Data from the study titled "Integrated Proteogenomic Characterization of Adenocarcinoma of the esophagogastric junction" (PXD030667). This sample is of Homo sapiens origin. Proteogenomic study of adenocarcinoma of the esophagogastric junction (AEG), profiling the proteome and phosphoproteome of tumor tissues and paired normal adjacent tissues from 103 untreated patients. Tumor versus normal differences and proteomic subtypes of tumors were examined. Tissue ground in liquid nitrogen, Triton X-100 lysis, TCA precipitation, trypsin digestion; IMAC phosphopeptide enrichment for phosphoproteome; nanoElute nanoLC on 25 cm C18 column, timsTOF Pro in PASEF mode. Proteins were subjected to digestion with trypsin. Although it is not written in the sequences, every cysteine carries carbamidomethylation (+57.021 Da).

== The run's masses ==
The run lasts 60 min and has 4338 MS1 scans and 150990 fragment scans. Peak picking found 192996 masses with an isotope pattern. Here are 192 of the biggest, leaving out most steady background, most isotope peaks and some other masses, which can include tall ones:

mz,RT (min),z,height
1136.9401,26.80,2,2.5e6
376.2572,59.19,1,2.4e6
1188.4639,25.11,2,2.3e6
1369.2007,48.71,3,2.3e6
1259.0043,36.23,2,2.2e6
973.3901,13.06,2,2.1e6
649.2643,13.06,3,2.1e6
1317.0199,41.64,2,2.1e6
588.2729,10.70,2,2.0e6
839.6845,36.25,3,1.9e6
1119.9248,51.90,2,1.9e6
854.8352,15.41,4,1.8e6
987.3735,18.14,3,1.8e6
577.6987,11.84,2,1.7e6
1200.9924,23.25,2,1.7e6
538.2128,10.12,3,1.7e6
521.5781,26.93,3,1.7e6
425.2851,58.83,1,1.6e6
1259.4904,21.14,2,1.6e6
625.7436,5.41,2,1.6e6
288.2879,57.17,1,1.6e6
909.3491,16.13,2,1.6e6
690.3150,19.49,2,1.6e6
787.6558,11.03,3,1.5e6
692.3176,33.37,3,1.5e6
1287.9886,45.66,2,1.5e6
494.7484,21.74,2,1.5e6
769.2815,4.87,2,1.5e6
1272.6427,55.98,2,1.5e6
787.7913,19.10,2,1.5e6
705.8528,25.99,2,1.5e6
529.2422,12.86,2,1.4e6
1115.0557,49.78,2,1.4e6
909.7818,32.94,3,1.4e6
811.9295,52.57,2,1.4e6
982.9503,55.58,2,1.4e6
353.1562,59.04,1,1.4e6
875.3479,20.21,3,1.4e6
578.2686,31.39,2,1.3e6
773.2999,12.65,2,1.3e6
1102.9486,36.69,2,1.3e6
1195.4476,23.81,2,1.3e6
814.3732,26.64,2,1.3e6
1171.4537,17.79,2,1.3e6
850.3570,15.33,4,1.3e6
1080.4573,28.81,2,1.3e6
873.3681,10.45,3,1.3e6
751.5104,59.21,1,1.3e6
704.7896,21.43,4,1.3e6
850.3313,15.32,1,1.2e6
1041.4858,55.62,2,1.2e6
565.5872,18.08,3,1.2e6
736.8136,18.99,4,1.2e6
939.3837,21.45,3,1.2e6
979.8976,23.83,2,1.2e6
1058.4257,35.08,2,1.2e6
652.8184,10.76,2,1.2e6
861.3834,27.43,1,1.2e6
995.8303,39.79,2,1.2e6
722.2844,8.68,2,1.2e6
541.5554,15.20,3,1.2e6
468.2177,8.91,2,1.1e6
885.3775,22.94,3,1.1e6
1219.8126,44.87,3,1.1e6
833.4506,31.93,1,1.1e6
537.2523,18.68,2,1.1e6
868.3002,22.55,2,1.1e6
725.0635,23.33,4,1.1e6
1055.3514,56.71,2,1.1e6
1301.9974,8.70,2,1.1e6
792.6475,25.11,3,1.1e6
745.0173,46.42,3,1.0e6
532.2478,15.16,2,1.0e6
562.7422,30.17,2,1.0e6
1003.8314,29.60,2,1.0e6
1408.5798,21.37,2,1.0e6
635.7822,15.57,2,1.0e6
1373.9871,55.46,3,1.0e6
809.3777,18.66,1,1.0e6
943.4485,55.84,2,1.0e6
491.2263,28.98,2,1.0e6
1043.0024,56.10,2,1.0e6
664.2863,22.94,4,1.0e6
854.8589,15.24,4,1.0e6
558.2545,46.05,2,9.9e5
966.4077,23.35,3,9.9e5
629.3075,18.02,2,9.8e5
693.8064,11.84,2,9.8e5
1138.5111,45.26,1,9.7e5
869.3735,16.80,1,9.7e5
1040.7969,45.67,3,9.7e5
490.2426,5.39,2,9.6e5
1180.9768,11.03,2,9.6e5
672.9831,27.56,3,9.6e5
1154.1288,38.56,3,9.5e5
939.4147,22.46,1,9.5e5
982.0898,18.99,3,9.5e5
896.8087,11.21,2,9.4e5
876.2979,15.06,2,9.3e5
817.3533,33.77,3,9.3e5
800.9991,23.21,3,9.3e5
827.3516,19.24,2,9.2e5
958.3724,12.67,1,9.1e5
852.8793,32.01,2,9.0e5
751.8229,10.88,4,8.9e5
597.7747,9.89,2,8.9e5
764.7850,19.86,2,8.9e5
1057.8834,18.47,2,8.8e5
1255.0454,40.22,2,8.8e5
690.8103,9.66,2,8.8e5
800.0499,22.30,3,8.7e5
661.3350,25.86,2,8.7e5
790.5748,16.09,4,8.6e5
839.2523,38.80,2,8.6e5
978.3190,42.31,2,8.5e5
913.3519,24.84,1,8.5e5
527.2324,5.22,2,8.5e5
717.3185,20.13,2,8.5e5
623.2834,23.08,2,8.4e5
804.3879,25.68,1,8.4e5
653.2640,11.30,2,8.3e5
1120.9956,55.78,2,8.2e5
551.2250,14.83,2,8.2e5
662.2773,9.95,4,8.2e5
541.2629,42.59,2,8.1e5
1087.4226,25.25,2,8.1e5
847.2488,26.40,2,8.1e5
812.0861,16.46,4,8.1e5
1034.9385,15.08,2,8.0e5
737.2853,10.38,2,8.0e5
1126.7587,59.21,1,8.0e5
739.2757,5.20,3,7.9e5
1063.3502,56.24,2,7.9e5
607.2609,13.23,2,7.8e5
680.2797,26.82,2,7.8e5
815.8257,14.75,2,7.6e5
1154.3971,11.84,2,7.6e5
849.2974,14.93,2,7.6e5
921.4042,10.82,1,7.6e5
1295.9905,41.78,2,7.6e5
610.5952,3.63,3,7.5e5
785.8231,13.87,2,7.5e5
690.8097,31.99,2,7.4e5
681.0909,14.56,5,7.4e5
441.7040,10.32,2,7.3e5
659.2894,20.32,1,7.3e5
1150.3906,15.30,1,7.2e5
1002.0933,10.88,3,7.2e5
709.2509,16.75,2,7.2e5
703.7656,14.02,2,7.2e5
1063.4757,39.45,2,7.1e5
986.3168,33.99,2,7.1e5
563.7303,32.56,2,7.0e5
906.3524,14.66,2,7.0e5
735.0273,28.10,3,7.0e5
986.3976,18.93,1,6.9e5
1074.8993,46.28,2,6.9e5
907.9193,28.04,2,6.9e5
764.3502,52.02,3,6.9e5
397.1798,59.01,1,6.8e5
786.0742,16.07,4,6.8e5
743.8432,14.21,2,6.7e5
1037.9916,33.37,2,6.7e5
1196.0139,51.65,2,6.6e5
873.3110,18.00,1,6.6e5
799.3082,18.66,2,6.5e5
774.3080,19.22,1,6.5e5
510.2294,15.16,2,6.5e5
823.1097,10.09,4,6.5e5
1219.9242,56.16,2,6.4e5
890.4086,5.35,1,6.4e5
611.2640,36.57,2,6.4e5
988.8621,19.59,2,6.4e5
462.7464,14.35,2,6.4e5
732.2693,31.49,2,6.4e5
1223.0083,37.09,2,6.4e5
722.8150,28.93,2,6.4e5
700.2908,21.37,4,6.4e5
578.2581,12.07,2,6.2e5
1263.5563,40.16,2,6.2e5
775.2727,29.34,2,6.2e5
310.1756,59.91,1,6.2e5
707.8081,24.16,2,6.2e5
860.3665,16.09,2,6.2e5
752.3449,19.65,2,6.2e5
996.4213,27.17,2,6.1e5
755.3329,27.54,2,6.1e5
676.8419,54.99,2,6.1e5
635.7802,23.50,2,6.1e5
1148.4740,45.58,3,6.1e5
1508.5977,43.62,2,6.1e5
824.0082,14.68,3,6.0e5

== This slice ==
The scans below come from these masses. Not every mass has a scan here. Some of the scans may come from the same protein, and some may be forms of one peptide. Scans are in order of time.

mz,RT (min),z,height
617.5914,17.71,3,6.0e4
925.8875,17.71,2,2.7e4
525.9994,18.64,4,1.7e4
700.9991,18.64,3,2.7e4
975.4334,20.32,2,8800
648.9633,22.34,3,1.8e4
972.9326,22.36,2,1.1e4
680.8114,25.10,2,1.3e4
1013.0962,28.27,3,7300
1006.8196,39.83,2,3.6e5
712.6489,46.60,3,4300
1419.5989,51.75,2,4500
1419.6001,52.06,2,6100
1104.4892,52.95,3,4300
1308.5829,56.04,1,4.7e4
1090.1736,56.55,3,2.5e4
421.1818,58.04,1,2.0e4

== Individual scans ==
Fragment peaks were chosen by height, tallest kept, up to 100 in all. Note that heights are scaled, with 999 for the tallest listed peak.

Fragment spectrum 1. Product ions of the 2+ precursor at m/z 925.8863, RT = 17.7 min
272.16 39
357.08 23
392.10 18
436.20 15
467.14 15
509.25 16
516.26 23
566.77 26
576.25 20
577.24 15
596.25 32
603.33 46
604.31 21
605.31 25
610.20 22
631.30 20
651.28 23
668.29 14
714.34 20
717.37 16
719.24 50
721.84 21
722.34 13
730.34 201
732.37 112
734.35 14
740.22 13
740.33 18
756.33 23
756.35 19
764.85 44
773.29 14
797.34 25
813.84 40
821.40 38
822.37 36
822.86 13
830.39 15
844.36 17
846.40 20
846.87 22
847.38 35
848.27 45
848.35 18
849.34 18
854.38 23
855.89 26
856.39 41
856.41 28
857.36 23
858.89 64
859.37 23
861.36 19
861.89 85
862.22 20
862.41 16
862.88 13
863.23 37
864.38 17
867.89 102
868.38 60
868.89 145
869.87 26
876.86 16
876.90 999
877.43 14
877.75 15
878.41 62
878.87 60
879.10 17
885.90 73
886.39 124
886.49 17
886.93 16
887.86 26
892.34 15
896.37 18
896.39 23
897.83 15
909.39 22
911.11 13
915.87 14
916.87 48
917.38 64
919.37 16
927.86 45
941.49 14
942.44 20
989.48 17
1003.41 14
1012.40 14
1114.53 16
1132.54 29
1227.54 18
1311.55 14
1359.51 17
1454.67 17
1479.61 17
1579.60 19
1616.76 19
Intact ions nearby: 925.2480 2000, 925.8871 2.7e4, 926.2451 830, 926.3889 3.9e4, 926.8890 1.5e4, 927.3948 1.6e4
Labelled peaks:
* 603.33 = y(5)
* 732.37 = y(6) +E
* 847.38 = y(7) +D
* 1132.54 = y(9) +ER
* 566.77 = y(9)++
* 631.30 = y(10)++ +E
* 730.34 = y(12)++ +PT
* 813.84 = y(13)++ +S[+79.9663]
* 857.36 = y(14)++ +S
* 392.10 = b(3) +HSS[+79.9663]
* 719.24 = b(6) +PTE
* 848.27 = b(7) +E
* 1579.60 = b(13)
* 1114.53 = y(9)-H2O
* 721.84 = y(12)-NH3++
* 764.85 = y(13)-H3PO4++
* 848.35 = y(14)-H2O++
* 876.90 = parent-H3PO4++
* 916.87 = parent-H2O++
* 917.38 = parent-NH3++
Proposed peptide: HSS[+79.9663]PTEERDEPAYPR (98%)

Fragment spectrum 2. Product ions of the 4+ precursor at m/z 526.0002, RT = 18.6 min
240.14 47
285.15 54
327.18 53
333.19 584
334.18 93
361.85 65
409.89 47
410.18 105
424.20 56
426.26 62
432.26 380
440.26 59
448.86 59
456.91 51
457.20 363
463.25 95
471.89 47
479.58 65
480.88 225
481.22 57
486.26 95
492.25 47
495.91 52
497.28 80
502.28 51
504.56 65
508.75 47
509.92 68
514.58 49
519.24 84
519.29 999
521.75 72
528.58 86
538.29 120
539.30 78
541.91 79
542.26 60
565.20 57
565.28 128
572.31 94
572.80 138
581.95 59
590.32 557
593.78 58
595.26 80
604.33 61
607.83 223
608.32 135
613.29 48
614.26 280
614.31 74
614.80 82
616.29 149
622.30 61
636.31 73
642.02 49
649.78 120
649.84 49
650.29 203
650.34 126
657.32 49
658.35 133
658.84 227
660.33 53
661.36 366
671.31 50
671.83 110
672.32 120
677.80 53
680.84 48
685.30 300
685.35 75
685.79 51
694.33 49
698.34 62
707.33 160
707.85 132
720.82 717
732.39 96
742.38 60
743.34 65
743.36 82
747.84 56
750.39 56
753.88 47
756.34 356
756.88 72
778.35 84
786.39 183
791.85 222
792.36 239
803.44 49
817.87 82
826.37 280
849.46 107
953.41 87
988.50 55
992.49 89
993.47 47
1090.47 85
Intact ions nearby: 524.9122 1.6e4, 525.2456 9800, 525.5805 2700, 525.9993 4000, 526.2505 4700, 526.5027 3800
Labelled peaks:
* 333.19 = y(3) +ASR
* 432.26 = y(4) +V
* 519.29 = y(5) +S
* 590.32 = y(6) +A
* 661.36 = y(7) +A
* 732.39 = y(8) +A
* 803.44 = y(9) +A
* 753.88 = y(15)++
* 595.26 = b(5)
* 953.41 = b(8) +TEQ
* 1090.47 = b(9) +H
* 614.26 = b(10)++ +H
* 649.78 = b(11)++ +A
* 685.30 = b(12)++ +A
* 457.20 = b(12)+++
* 720.82 = b(13)++ +A
* 480.88 = b(13)+++
* 756.34 = b(14)++ +A
* 504.56 = b(14)+++
* 791.85 = b(15)++ +A
* 572.31 = y(6)-H2O
* 327.18 = b(3)-H3PO4
* 440.26 = b(4)-H3PO4
* 497.28 = b(5)-H3PO4
* 992.49 = b(9)-H3PO4
* 565.28 = b(10)-H3PO4++
* 636.31 = b(12)-H3PO4++
* 671.83 = b(13)-H3PO4++
* 747.84 = b(14)-NH3++
* 786.39 = b(16)-H3PO4++
* 826.37 = b(16)-H2O++
* 521.75 = parent-NH3++++
* 285.15 = int(AAAA)
Proposed peptide: RTS[+79.9663]LGTEQHHAAAAASVASR (65%); alternatively RT[+79.9663]SLGTEQHHAAAAASVASR (35%)

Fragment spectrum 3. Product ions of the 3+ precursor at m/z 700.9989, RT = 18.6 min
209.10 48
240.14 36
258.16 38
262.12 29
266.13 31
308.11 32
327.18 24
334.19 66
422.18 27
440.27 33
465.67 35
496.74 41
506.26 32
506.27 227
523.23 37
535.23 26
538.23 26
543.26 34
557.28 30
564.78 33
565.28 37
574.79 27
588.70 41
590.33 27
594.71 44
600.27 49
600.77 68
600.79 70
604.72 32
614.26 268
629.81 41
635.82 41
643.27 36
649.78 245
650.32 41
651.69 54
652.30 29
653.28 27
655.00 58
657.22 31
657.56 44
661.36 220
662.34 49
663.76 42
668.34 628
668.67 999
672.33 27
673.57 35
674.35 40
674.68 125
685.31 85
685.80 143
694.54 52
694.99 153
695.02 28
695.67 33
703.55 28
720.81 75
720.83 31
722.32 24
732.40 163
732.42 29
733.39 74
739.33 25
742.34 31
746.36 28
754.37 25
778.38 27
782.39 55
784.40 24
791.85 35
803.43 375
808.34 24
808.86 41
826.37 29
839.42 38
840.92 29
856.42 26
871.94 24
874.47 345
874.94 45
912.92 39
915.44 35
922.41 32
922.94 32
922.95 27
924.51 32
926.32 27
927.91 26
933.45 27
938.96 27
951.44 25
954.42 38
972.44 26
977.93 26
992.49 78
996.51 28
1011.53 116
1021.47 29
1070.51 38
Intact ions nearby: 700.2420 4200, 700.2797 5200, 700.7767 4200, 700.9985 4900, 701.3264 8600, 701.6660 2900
Labelled peaks:
* 590.33 = y(6)
* 661.36 = y(7) +A
* 732.40 = y(8) +A
* 803.43 = y(9) +A
* 874.47 = y(10) +A
* 1011.53 = y(11) +H
* 506.27 = y(11)++
* 574.79 = y(12)++ +H
* 782.39 = y(16)++
* 922.41 = y(18)++ +S[+79.9663]L
* 258.16 = b(2) +RT
* 538.23 = b(4) +S[+79.9663]L
* 614.26 = b(10)++
* 649.78 = b(11)++ +A
* 685.31 = b(12)++ +A
* 720.83 = b(13)++ +A
* 791.85 = b(15)++ +AA
* 629.81 = y(13)-H2O++
* 327.18 = b(3)-H3PO4
* 808.34 = b(7)-NH3
* 992.49 = b(9)-H3PO4
* 496.74 = b(9)-H3PO4++
* 565.28 = b(10)-H3PO4++
* 600.79 = b(11)-H3PO4++
* 826.37 = b(16)-H2O++
* 668.34 = parent-H3PO4+++
* 694.99 = parent-H2O+++
* 209.10 = int(HA)
* 266.13 = int(QH)
* 668.67 = parent-H3PO4+++ isotope
Proposed peptide: RTS[+79.9663]LGTEQHHAAAAASVASR (85%); alternatively RT[+79.9663]SLGTEQHHAAAAASVASR (10%)

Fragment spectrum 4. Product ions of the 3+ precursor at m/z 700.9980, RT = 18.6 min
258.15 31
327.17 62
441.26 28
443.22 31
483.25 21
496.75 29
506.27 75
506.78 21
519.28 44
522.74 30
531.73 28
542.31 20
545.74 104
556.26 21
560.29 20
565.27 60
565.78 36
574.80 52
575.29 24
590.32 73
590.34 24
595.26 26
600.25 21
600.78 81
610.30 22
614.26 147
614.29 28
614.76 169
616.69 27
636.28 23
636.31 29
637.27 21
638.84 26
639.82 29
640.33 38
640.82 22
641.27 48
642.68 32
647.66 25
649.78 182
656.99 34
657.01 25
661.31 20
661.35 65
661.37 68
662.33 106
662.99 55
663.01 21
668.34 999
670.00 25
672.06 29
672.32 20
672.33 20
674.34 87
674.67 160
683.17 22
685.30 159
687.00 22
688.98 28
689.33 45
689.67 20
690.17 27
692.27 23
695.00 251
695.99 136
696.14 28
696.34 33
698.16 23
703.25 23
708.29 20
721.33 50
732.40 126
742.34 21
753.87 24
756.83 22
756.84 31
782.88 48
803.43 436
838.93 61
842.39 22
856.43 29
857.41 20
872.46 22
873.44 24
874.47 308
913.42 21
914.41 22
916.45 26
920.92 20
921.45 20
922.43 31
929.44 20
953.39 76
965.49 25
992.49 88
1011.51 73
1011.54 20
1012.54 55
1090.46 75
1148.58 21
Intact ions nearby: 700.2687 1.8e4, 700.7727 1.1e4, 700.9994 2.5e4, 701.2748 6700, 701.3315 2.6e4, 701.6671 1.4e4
Same precursor as scan 3 and at about the same time. Recurring here: that scan's y(7), y(8), y(9), y(10), y(11), y(11)++, y(12)++ and y(18)++.
Labelled peaks:
* 519.28 = y(5)
* 590.32 = y(6) +A
* 661.37 = y(7) +A
* 732.40 = y(8) +A
* 803.43 = y(9) +A
* 874.47 = y(10) +A
* 1011.54 = y(11) +H
* 506.27 = y(11)++
* 1148.58 = y(12) +H
* 574.80 = y(12)++
* 638.84 = y(13)++ +Q
* 753.87 = y(15)++ +TE
* 838.93 = y(17)++ +LG
* 922.43 = y(18)++ +S[+79.9663]
* 258.15 = b(2) +RT
* 595.26 = b(5) +S[+79.9663]LG
* 953.39 = b(8) +TEQ
* 1090.46 = b(9) +H
* 545.74 = b(9)++
* 614.26 = b(10)++ +H
* 649.78 = b(11)++ +A
* 685.30 = b(12)++ +A
* 873.44 = y(18)-H3PO4++
* 913.42 = y(18)-H2O++
* 327.17 = b(3)-H3PO4
* 992.49 = b(9)-H3PO4
* 496.75 = b(9)-H3PO4++
* 565.27 = b(10)-H3PO4++
* 641.27 = b(11)-NH3++
* 636.31 = b(12)-H3PO4++
* 668.34 = parent-H3PO4+++
* 695.00 = parent-H2O+++
* 614.76 = b(10)++ isotope
Proposed peptide: RTS[+79.9663]LGTEQHHAAAAASVASR (95%)

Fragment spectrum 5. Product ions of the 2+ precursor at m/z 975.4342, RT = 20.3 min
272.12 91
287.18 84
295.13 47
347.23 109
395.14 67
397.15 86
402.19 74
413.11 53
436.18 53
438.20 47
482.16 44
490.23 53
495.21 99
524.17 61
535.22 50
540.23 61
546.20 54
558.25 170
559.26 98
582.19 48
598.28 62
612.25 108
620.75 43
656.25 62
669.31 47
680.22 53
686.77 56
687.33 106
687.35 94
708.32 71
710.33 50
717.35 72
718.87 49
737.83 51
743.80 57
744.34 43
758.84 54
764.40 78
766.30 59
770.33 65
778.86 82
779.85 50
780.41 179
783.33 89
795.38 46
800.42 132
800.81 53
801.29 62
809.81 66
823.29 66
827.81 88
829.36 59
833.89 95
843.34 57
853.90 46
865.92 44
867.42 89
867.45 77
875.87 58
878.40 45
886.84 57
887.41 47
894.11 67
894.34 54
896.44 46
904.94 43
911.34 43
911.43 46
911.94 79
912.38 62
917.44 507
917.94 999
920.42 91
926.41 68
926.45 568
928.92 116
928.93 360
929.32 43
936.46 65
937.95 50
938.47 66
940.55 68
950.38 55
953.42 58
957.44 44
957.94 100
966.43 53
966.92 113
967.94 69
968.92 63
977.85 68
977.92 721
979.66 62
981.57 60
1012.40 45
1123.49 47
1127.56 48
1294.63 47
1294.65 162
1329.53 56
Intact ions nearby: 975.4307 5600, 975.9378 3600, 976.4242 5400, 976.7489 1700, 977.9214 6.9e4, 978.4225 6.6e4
Labelled peaks: nothing assigned
Proposed peptide: unassigned

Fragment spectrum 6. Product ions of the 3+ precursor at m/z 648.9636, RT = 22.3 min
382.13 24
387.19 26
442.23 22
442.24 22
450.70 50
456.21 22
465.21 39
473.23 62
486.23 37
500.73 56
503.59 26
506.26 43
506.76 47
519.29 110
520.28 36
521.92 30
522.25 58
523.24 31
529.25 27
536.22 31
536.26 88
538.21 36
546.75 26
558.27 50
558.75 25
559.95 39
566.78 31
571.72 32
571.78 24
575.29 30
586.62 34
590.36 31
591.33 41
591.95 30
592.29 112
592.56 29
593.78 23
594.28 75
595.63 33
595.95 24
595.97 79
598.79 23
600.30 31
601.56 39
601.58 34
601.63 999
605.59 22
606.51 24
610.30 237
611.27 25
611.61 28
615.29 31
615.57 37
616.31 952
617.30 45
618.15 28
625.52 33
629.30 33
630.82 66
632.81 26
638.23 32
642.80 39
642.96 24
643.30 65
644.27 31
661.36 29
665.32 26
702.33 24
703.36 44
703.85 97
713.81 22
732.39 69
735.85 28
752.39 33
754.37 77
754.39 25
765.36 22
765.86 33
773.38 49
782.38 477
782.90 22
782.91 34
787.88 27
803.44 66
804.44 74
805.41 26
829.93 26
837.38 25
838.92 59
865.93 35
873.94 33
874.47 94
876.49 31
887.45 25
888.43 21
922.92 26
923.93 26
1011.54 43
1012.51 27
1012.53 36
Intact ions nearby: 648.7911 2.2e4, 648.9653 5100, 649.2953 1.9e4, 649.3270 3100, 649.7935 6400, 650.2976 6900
Relative to scan 4, this peptide measures about 156.10 Da lighter. The peaks in common include scan 4's y(5), y(7), y(8), y(9), y(10), y(11), y(11)++ and y(17)++. Moved by the same mass, divided by the ion's charge: scan 4's b(10)++ to 536.22 (b(9)++ here).
Labelled peaks:
* 519.29 = y(5)
* 661.36 = y(7) +AA
* 732.39 = y(8) +A
* 803.44 = y(9) +A
* 874.47 = y(10) +A
* 1011.54 = y(11) +H
* 506.26 = y(11)++
* 703.36 = y(14)++ +EQH
* 782.38 = y(16)++ +GT
* 521.92 = y(16)+++
* 838.92 = y(17)++ +L
* 382.13 = b(3) +T[+79.9663]SL
* 536.22 = b(9)++
* 713.81 = b(14)++
* 773.38 = y(16)-H2O++
* 829.93 = y(17)-H2O++
* 873.94 = y(18)-NH3++
* 442.23 = b(5)-H3PO4
* 558.27 = b(11)-H3PO4++
* 593.78 = b(12)-H3PO4++
* 629.30 = b(13)-H3PO4++
* 616.31 = parent-H3PO4+++
* 642.96 = parent-H2O+++
* 643.30 = parent-NH3+++
* 506.76 = y(11)++ isotope
Proposed peptide: T[+79.9663]SLGTEQHHAAAAASVASR (55%); alternatively TS[+79.9663]LGTEQHHAAAAASVASR (45%)

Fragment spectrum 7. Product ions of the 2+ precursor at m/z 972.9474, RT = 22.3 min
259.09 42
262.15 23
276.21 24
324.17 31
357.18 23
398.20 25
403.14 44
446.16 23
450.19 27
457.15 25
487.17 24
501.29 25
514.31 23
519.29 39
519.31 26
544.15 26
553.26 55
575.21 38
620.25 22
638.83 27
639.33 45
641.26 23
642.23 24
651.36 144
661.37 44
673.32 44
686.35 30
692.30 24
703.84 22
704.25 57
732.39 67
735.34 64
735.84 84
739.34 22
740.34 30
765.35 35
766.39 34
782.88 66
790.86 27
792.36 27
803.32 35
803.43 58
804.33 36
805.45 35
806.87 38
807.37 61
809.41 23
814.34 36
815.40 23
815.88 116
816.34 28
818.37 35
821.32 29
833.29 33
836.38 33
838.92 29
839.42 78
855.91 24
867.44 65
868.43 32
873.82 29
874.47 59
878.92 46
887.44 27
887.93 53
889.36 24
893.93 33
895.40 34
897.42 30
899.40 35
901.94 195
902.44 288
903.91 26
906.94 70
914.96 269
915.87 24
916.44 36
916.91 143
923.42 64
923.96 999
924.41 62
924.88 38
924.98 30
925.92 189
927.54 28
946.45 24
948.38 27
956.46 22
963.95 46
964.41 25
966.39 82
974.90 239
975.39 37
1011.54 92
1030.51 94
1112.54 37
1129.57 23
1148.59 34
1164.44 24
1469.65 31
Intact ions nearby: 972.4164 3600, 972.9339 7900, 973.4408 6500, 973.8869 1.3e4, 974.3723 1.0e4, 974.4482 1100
Against scan 4, this peptide measures about 156.09 Da lighter. The peaks in common include scan 4's y(7), y(8), y(9), y(10), y(11), y(12), y(13)++ and y(17)++.
Labelled peaks:
* 262.15 = y(2) +SR
* 519.29 = y(5) +SVA
* 661.37 = y(7) +AA
* 732.39 = y(8) +A
* 803.43 = y(9) +A
* 874.47 = y(10) +A
* 1011.54 = y(11) +H
* 1148.59 = y(12) +H
* 638.83 = y(13)++ +Q
* 838.92 = y(17)++
* 806.87 = b(16)++
* 836.38 = b(8)-H3PO4
* 923.96 = parent-H3PO4++
* 963.95 = parent-H2O++
* 807.37 = b(16)++ isotope
Proposed peptide: T[+79.9663]SLGTEQHHAAAAASVASR (70%); alternatively TS[+79.9663]LGTEQHHAAAAASVASR (25%)

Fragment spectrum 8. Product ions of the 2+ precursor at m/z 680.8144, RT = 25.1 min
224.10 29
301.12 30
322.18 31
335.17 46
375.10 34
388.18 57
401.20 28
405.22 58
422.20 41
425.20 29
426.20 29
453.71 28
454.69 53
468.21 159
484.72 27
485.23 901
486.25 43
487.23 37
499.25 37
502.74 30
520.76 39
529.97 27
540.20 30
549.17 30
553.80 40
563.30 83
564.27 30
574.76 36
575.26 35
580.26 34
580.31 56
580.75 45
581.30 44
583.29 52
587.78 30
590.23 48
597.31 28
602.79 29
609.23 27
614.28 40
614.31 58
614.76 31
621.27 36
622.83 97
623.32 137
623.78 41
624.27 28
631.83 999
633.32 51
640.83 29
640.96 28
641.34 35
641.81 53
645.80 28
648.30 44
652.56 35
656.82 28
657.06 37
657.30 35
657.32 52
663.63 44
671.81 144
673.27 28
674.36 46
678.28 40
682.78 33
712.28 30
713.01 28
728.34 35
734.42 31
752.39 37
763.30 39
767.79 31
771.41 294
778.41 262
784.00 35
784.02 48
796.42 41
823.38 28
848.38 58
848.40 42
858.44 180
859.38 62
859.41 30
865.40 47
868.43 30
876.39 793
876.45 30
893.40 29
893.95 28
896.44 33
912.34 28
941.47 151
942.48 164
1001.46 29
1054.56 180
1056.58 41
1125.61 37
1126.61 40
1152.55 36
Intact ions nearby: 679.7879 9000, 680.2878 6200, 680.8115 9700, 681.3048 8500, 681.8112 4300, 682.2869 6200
Labelled peaks:
* 674.36 = y(7)
* 771.41 = y(8) +P
* 858.44 = y(9) +S
* 1152.55 = y(11) +LT[+79.9663]
* 322.18 = b(3) +HAL
* 590.23 = b(5) +T[+79.9663]S
* 1001.46 = b(10)
* 941.47 = y(10)-H3PO4
* 1054.56 = y(11)-H3PO4
* 1125.61 = y(12)-H3PO4
* 563.30 = y(12)-H3PO4++
* 405.22 = b(4)-H3PO4
* 631.83 = parent-H3PO4++
* 671.81 = parent-H2O++
* 942.48 = y(10)-H3PO4 isotope
* 1126.61 = y(12)-H3PO4 isotope
Proposed peptide: HALT[+79.9663]SPSLGGQGR (95%)

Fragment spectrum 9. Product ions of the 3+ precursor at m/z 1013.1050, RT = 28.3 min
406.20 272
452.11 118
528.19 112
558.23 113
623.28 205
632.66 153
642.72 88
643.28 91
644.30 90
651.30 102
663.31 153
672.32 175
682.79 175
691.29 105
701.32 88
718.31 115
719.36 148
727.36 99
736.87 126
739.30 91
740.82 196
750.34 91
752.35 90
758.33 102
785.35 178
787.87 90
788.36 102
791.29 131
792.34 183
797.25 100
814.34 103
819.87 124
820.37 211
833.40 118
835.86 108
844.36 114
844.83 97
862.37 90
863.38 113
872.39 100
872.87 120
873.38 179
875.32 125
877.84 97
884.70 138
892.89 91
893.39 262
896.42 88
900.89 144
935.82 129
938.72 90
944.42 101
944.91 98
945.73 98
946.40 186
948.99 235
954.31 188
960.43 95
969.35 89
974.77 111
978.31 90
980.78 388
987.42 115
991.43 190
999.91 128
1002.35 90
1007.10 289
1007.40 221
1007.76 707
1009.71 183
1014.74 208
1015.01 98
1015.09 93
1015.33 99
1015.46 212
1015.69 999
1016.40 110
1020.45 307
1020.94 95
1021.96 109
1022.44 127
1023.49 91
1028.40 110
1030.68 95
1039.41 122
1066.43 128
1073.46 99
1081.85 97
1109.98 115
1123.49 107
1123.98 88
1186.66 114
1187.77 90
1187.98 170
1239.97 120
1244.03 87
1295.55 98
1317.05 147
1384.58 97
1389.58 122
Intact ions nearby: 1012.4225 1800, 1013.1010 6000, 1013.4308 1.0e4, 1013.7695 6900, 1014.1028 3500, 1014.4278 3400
Labelled peaks:
* 406.20 = y(4)
* 663.31 = y(6) +EQ
* 792.34 = y(7) +E
* 893.39 = y(8) +T
* 691.29 = y(13)++
* 819.87 = y(16)++ +VAS
* 863.38 = y(17)++ +S
* 945.73 = y(27)+++
* 623.28 = b(6)
* 833.40 = b(8) +PL
* 785.35 = b(15)++
* 872.39 = b(17)++ +SS
* 900.89 = b(18)++ +G
* 944.42 = b(19)++ +S
* 1123.49 = b(22)++ +EQT
* 682.79 = y(13)-NH3++
* 1295.55 = b(12)-NH3
* 651.30 = b(13)-H3PO4++
* 740.82 = b(14)-H2O++
* 820.37 = b(16)-NH3++
* 999.91 = b(20)-H2O++
* 1244.03 = b(24)-NH3++
* 1007.10 = parent-H2O+++
Proposed peptide: TTPDHAPLS[+79.9663]PQSSVASSGSEQTEEQGSSR (75%); alternatively TTPDHAPLSPQS[+79.9663]SVASSGSEQTEEQGSSR (5%); alternatively TTPDHAPLSPQSS[+79.9663]VASSGSEQTEEQGSSR (5%)

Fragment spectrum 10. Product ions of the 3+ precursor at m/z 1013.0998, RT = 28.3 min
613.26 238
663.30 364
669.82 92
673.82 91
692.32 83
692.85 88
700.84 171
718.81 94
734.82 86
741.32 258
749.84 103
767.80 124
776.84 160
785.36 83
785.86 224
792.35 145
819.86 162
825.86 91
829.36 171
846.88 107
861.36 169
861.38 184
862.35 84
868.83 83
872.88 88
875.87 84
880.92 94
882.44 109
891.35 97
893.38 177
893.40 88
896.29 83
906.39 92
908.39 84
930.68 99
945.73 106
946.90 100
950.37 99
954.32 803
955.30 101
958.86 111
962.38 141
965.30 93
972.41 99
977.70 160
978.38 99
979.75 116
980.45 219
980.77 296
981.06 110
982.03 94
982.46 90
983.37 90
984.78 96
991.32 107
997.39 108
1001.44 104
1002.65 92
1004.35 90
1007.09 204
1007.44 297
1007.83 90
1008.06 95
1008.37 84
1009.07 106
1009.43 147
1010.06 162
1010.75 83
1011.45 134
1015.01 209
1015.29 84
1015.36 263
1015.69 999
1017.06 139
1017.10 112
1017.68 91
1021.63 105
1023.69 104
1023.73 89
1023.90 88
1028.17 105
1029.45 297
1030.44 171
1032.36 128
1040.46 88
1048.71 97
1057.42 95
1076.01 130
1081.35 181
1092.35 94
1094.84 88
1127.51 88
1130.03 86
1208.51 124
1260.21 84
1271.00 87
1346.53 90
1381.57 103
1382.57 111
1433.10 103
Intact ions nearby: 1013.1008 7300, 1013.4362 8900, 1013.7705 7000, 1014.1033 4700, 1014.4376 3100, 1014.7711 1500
Labelled peaks:
* 663.30 = y(6)
* 792.35 = y(7) +E
* 893.40 = y(8) +T
* 1381.57 = y(13)
* 734.82 = y(14)++ +S
* 819.86 = y(16)++ +VA
* 613.26 = b(11)++
* 749.84 = b(14)++ +SSV
* 785.36 = b(15)++ +A
* 1208.51 = b(11)-NH3
* 1382.57 = b(13)-NH3
* 700.84 = b(14)-H3PO4++
* 741.32 = b(14)-NH3++
* 776.84 = b(15)-NH3++
* 980.45 = parent-H3PO4+++
* 1007.09 = parent-H2O+++
* 1007.44 = parent-NH3+++
Proposed peptide: T[+79.9663]TPDHAPLSPQSSVASSGSEQTEEQGSSR (30%); alternatively TTPDHAPLS[+79.9663]PQSSVASSGSEQTEEQGSSR (25%); alternatively TT[+79.9663]PDHAPLSPQSSVASSGSEQTEEQGSSR (15%)

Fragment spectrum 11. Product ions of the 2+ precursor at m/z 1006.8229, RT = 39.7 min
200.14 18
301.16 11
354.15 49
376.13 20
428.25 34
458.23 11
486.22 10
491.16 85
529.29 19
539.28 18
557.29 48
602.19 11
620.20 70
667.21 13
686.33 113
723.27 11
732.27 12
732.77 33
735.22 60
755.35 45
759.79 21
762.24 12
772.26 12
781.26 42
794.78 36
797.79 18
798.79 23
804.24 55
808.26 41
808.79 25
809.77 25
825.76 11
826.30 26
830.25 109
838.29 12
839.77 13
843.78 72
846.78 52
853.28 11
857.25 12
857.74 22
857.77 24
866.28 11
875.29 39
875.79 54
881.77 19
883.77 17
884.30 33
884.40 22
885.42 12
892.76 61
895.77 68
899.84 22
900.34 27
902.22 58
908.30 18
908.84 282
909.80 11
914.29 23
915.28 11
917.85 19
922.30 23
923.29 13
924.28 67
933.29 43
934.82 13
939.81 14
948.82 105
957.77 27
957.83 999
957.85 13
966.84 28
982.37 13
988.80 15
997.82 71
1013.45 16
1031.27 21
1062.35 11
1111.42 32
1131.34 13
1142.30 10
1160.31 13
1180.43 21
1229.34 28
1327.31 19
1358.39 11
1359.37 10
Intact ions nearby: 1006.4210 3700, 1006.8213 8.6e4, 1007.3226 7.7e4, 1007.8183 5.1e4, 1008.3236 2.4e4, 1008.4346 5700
Labelled peaks: nothing assigned
Proposed peptide: none found

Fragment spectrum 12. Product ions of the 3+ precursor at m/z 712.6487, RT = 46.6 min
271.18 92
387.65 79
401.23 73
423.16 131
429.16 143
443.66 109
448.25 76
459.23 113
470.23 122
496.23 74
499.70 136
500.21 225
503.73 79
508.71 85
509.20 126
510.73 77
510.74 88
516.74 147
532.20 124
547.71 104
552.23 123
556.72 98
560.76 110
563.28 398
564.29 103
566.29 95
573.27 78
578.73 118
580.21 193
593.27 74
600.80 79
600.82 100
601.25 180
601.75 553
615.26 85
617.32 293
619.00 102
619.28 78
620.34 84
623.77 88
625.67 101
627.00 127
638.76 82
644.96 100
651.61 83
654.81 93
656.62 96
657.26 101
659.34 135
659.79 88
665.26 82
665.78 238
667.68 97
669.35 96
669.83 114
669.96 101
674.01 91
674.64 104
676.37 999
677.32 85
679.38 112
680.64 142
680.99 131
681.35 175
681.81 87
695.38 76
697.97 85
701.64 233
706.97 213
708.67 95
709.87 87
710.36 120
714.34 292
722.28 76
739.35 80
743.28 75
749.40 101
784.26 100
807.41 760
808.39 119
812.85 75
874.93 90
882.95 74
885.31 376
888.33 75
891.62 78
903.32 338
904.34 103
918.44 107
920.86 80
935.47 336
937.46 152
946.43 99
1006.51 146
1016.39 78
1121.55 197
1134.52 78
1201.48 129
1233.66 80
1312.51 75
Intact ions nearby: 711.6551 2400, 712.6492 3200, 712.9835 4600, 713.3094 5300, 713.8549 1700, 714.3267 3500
Labelled peaks: nothing assigned
Proposed peptide: unassigned

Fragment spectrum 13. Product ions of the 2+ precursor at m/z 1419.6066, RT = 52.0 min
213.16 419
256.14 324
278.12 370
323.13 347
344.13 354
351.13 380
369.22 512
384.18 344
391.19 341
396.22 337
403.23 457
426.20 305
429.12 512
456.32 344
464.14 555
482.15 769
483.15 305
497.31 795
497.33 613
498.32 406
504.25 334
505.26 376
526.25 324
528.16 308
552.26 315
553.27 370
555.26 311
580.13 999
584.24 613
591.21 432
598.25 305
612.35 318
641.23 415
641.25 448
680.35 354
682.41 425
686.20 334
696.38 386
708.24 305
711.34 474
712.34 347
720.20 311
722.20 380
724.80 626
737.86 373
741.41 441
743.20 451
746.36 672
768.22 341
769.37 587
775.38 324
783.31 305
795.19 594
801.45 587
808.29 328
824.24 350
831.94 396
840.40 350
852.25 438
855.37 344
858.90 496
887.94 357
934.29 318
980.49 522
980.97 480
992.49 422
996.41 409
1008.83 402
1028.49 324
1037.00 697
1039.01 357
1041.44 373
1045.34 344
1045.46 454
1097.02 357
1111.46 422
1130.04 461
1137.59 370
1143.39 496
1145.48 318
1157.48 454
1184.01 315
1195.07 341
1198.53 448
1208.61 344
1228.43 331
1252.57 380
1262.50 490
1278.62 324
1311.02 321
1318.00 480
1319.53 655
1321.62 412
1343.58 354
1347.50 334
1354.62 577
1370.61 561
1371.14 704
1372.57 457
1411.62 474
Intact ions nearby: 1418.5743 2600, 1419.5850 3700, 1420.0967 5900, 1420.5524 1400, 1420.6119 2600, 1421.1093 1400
Labelled peaks:
* 369.22 = y(3) +PPR
* 497.33 = y(4) +K
* 612.35 = y(5) +D
* 1137.59 = y(10)
* 1208.61 = y(11) +A
* 746.36 = y(14)++ +PGE
* 1037.00 = y(21)++
* 1130.04 = y(22)++ +W
* 580.13 = b(5)
* 1347.50 = b(13)
* 737.86 = y(14)-NH3++
* 1028.49 = y(21)-NH3++
* 482.15 = b(5)-H3PO4
* 1370.61 = parent-H3PO4++
Proposed peptide: [-17.0265]-QGS[+79.9663]DEWGGPAELGPGEAGPGWQDKPPR (90%)

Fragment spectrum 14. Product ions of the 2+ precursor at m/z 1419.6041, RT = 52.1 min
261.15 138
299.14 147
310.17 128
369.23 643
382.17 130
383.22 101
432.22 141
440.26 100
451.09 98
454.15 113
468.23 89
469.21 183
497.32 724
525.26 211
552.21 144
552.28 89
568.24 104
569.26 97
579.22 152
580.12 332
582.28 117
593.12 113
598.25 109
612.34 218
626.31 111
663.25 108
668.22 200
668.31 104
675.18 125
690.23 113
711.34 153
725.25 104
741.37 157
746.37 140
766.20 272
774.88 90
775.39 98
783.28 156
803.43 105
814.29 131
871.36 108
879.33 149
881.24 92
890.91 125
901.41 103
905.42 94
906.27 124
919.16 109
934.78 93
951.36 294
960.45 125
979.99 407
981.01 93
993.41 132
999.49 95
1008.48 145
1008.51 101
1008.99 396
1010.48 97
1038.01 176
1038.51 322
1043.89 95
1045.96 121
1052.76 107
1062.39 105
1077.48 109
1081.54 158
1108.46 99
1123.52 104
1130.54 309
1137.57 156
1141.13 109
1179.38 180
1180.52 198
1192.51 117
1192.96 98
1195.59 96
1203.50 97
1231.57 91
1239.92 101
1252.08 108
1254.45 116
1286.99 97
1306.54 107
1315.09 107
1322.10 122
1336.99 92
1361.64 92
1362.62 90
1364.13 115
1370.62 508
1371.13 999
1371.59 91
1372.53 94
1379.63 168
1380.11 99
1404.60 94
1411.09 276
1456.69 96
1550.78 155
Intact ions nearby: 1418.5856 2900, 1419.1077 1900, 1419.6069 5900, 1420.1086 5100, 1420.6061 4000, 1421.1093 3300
Same precursor as scan 13 and at about the same time. Shared peaks include that scan's b(5), y(3), y(4), y(5), y(10) and y(14)++.
Labelled peaks:
* 369.23 = y(3) +PPR
* 497.32 = y(4) +K
* 612.34 = y(5) +D
* 1137.57 = y(10)
* 746.37 = y(14)++
* 774.88 = y(15)++ +G
* 979.99 = y(19)++
* 1008.51 = y(20)++ +G
* 1252.08 = y(24)++
* 451.09 = b(4)
* 580.12 = b(5) +E
* 766.20 = b(6) +W
* 999.49 = y(20)-H2O++
* 1315.09 = y(26)-H3PO4++
* 668.22 = b(6)-H3PO4
* 725.25 = b(7)-H3PO4
* 879.33 = b(9)-H3PO4
* 1192.51 = b(12)-H3PO4
* 1370.62 = parent-H3PO4++
* 1411.09 = parent-NH3++
* 469.21 = int(PGWQ)
* 1371.13 = parent-H3PO4++ isotope
Proposed peptide: [-17.0265]-QGS[+79.9663]DEWGGPAELGPGEAGPGWQDKPPR (99%)

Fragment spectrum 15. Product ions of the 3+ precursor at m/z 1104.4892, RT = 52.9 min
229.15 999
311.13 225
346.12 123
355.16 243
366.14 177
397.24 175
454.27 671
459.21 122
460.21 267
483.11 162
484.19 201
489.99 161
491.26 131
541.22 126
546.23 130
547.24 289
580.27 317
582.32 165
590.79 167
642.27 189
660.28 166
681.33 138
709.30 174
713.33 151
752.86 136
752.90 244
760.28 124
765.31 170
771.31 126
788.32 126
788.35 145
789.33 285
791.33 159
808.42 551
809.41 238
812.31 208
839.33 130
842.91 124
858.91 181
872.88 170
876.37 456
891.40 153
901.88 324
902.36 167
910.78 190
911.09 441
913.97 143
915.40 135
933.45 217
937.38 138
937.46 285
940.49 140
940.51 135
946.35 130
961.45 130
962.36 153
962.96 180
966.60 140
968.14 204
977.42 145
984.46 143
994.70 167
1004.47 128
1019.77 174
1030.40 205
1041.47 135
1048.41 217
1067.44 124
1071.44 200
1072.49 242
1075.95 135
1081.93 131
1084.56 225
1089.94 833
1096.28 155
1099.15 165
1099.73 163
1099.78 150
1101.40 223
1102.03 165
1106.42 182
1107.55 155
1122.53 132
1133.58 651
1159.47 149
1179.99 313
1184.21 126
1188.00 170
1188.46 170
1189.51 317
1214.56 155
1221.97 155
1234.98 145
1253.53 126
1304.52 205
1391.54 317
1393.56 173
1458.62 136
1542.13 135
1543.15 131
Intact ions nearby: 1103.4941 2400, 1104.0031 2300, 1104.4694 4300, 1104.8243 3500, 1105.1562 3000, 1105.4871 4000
Labelled peaks:
* 229.15 = y(2) +PL
* 397.24 = y(4) +PA
* 454.27 = y(5) +G
* 582.32 = y(6) +Q
* 808.42 = y(8) +PE
* 937.46 = y(9) +E
* 1133.58 = y(11) +PV
* 346.12 = b(3) +SEE
* 459.21 = b(4) +L
* 660.28 = b(6) +SN
* 789.33 = b(7) +E
* 1048.41 = b(10) +GDS
* 1304.52 = b(12) +QQ
* 1391.54 = b(13) +S
* 642.27 = b(6)-H2O
* 771.31 = b(7)-H2O
* 1030.40 = b(10)-H2O
* 355.16 = int(PEQ)
* 580.27 = int(PEQGPA)
Proposed peptide: SEELSNEGDSQQSPGQQS[+79.9663]PLPVEPEQGPAPL (90%); alternatively SEELSNEGDSQQS[+79.9663]PGQQSPLPVEPEQGPAPL (5%)

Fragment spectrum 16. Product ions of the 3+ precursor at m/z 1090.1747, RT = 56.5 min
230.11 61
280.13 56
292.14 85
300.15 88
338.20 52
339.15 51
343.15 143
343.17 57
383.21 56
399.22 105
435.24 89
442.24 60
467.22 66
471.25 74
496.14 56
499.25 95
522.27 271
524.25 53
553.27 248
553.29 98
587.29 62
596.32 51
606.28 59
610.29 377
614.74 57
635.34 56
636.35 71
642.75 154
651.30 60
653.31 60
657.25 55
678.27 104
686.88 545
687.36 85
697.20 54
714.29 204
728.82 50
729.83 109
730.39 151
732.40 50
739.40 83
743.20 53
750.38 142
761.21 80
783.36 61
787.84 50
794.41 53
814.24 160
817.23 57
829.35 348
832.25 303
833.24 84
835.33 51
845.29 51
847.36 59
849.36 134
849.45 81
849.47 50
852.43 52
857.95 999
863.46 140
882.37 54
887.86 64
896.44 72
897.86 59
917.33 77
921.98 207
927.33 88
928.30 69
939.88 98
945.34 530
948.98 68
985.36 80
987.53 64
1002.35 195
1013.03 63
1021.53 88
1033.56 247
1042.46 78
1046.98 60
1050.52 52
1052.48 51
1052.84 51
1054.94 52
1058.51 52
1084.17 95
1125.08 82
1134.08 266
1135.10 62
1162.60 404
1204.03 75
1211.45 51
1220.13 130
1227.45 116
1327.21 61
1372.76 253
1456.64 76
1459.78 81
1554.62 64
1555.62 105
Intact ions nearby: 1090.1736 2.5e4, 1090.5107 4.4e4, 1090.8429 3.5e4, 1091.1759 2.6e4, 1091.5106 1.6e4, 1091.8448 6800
Labelled peaks:
* 435.24 = y(3) +YPR
* 522.27 = y(4) +S
* 635.34 = y(5) +L
* 750.38 = y(6) +D
* 863.46 = y(7) +L
* 1033.56 = y(9) +GL
* 1162.60 = y(10) +E
* 1372.76 = y(12) +PL
* 686.88 = y(12)++
* 1459.78 = y(13) +S
* 730.39 = y(13)++
* 857.95 = y(16)++ +PSA
* 921.98 = y(17)++ +Q
* 1021.53 = y(20)++ +GAA
* 1134.08 = y(23)++ +PGA
* 761.21 = b(7)
* 832.25 = b(8) +A
* 945.34 = b(9) +L
* 1002.35 = b(10) +G
* 1227.45 = b(13) +PGA
* 1554.62 = b(17)
* 849.45 = y(16)-NH3++
* 948.98 = y(18)-NH3++
* 1013.03 = y(20)-NH3++
* 1125.08 = y(23)-H2O++
* 743.20 = b(7)-H2O
* 814.24 = b(8)-H2O
* 847.36 = b(9)-H3PO4
* 927.33 = b(9)-H2O
* 1456.64 = b(17)-H3PO4
* 1084.17 = parent-H2O+++
* 300.15 = int(LEG)
* 399.22 = int(GLLD)
* 1555.62 = b(17) isotope
Proposed peptide: TTCS[+79.9663]SGSALGPGAGAAQPSASPLEGLLDLSYPR (35%); alternatively T[+79.9663]TCSSGSALGPGAGAAQPSASPLEGLLDLSYPR (25%); alternatively TTCSS[+79.9663]GSALGPGAGAAQPSASPLEGLLDLSYPR (20%); alternatively TT[+79.9663]CSSGSALGPGAGAAQPSASPLEGLLDLSYPR (15%)

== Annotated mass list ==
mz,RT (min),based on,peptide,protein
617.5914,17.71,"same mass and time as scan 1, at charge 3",HSS[+79.9663]PTEERDEPAYPR,MAP3K4 (or a close relative)
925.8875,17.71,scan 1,HSS[+79.9663]PTEERDEPAYPR,MAP3K4 (or a close relative)
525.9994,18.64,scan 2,RTS[+79.9663]LGTEQHHAAAAASVASR (site uncertain),PTGER4
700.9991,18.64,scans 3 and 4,RTS[+79.9663]LGTEQHHAAAAASVASR,PTGER4
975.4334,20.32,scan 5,unknown,-
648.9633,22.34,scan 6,T[+79.9663]SLGTEQHHAAAAASVASR (site uncertain),PTGER4
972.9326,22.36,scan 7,T[+79.9663]SLGTEQHHAAAAASVASR (site uncertain),PTGER4
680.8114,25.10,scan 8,HALT[+79.9663]SPSLGGQGR,SAMD4B
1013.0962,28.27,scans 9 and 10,TTPDHAPLS[+79.9663]PQSSVASSGSEQTEEQGSSR (site uncertain),SAMD4B
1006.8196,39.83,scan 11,unknown,-
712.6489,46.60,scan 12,unknown,-
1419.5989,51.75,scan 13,[-17.0265]-QGS[+79.9663]DEWGGPAELGPGEAGPGWQDKPPR,SAMD4B
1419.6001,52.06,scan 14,[-17.0265]-QGS[+79.9663]DEWGGPAELGPGEAGPGWQDKPPR,SAMD4B
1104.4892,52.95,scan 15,SEELSNEGDSQQSPGQQS[+79.9663]PLPVEPEQGPAPL (site uncertain),MAP3K6
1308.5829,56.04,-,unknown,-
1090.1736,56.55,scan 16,TTCS[+79.9663]SGSALGPGAGAAQPSASPLEGLLDLSYPR (site uncertain),CMTM7
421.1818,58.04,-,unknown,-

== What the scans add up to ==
- Scans 2, 3, 4, 6 and 7: 2 peptides of Prostaglandin E2 receptor EP4 subtype (PTGER4, P35408). These scans cover residues 220-239 of its 488 residues.
- Scans 8, 9, 13 and 14: 3 peptides of Protein Smaug homolog 2 (SAMD4B, Q5PRF9). These scans cover residues 170-196, 263-291 and 603-615 of its 694 residues. Scan 10 may belong here too.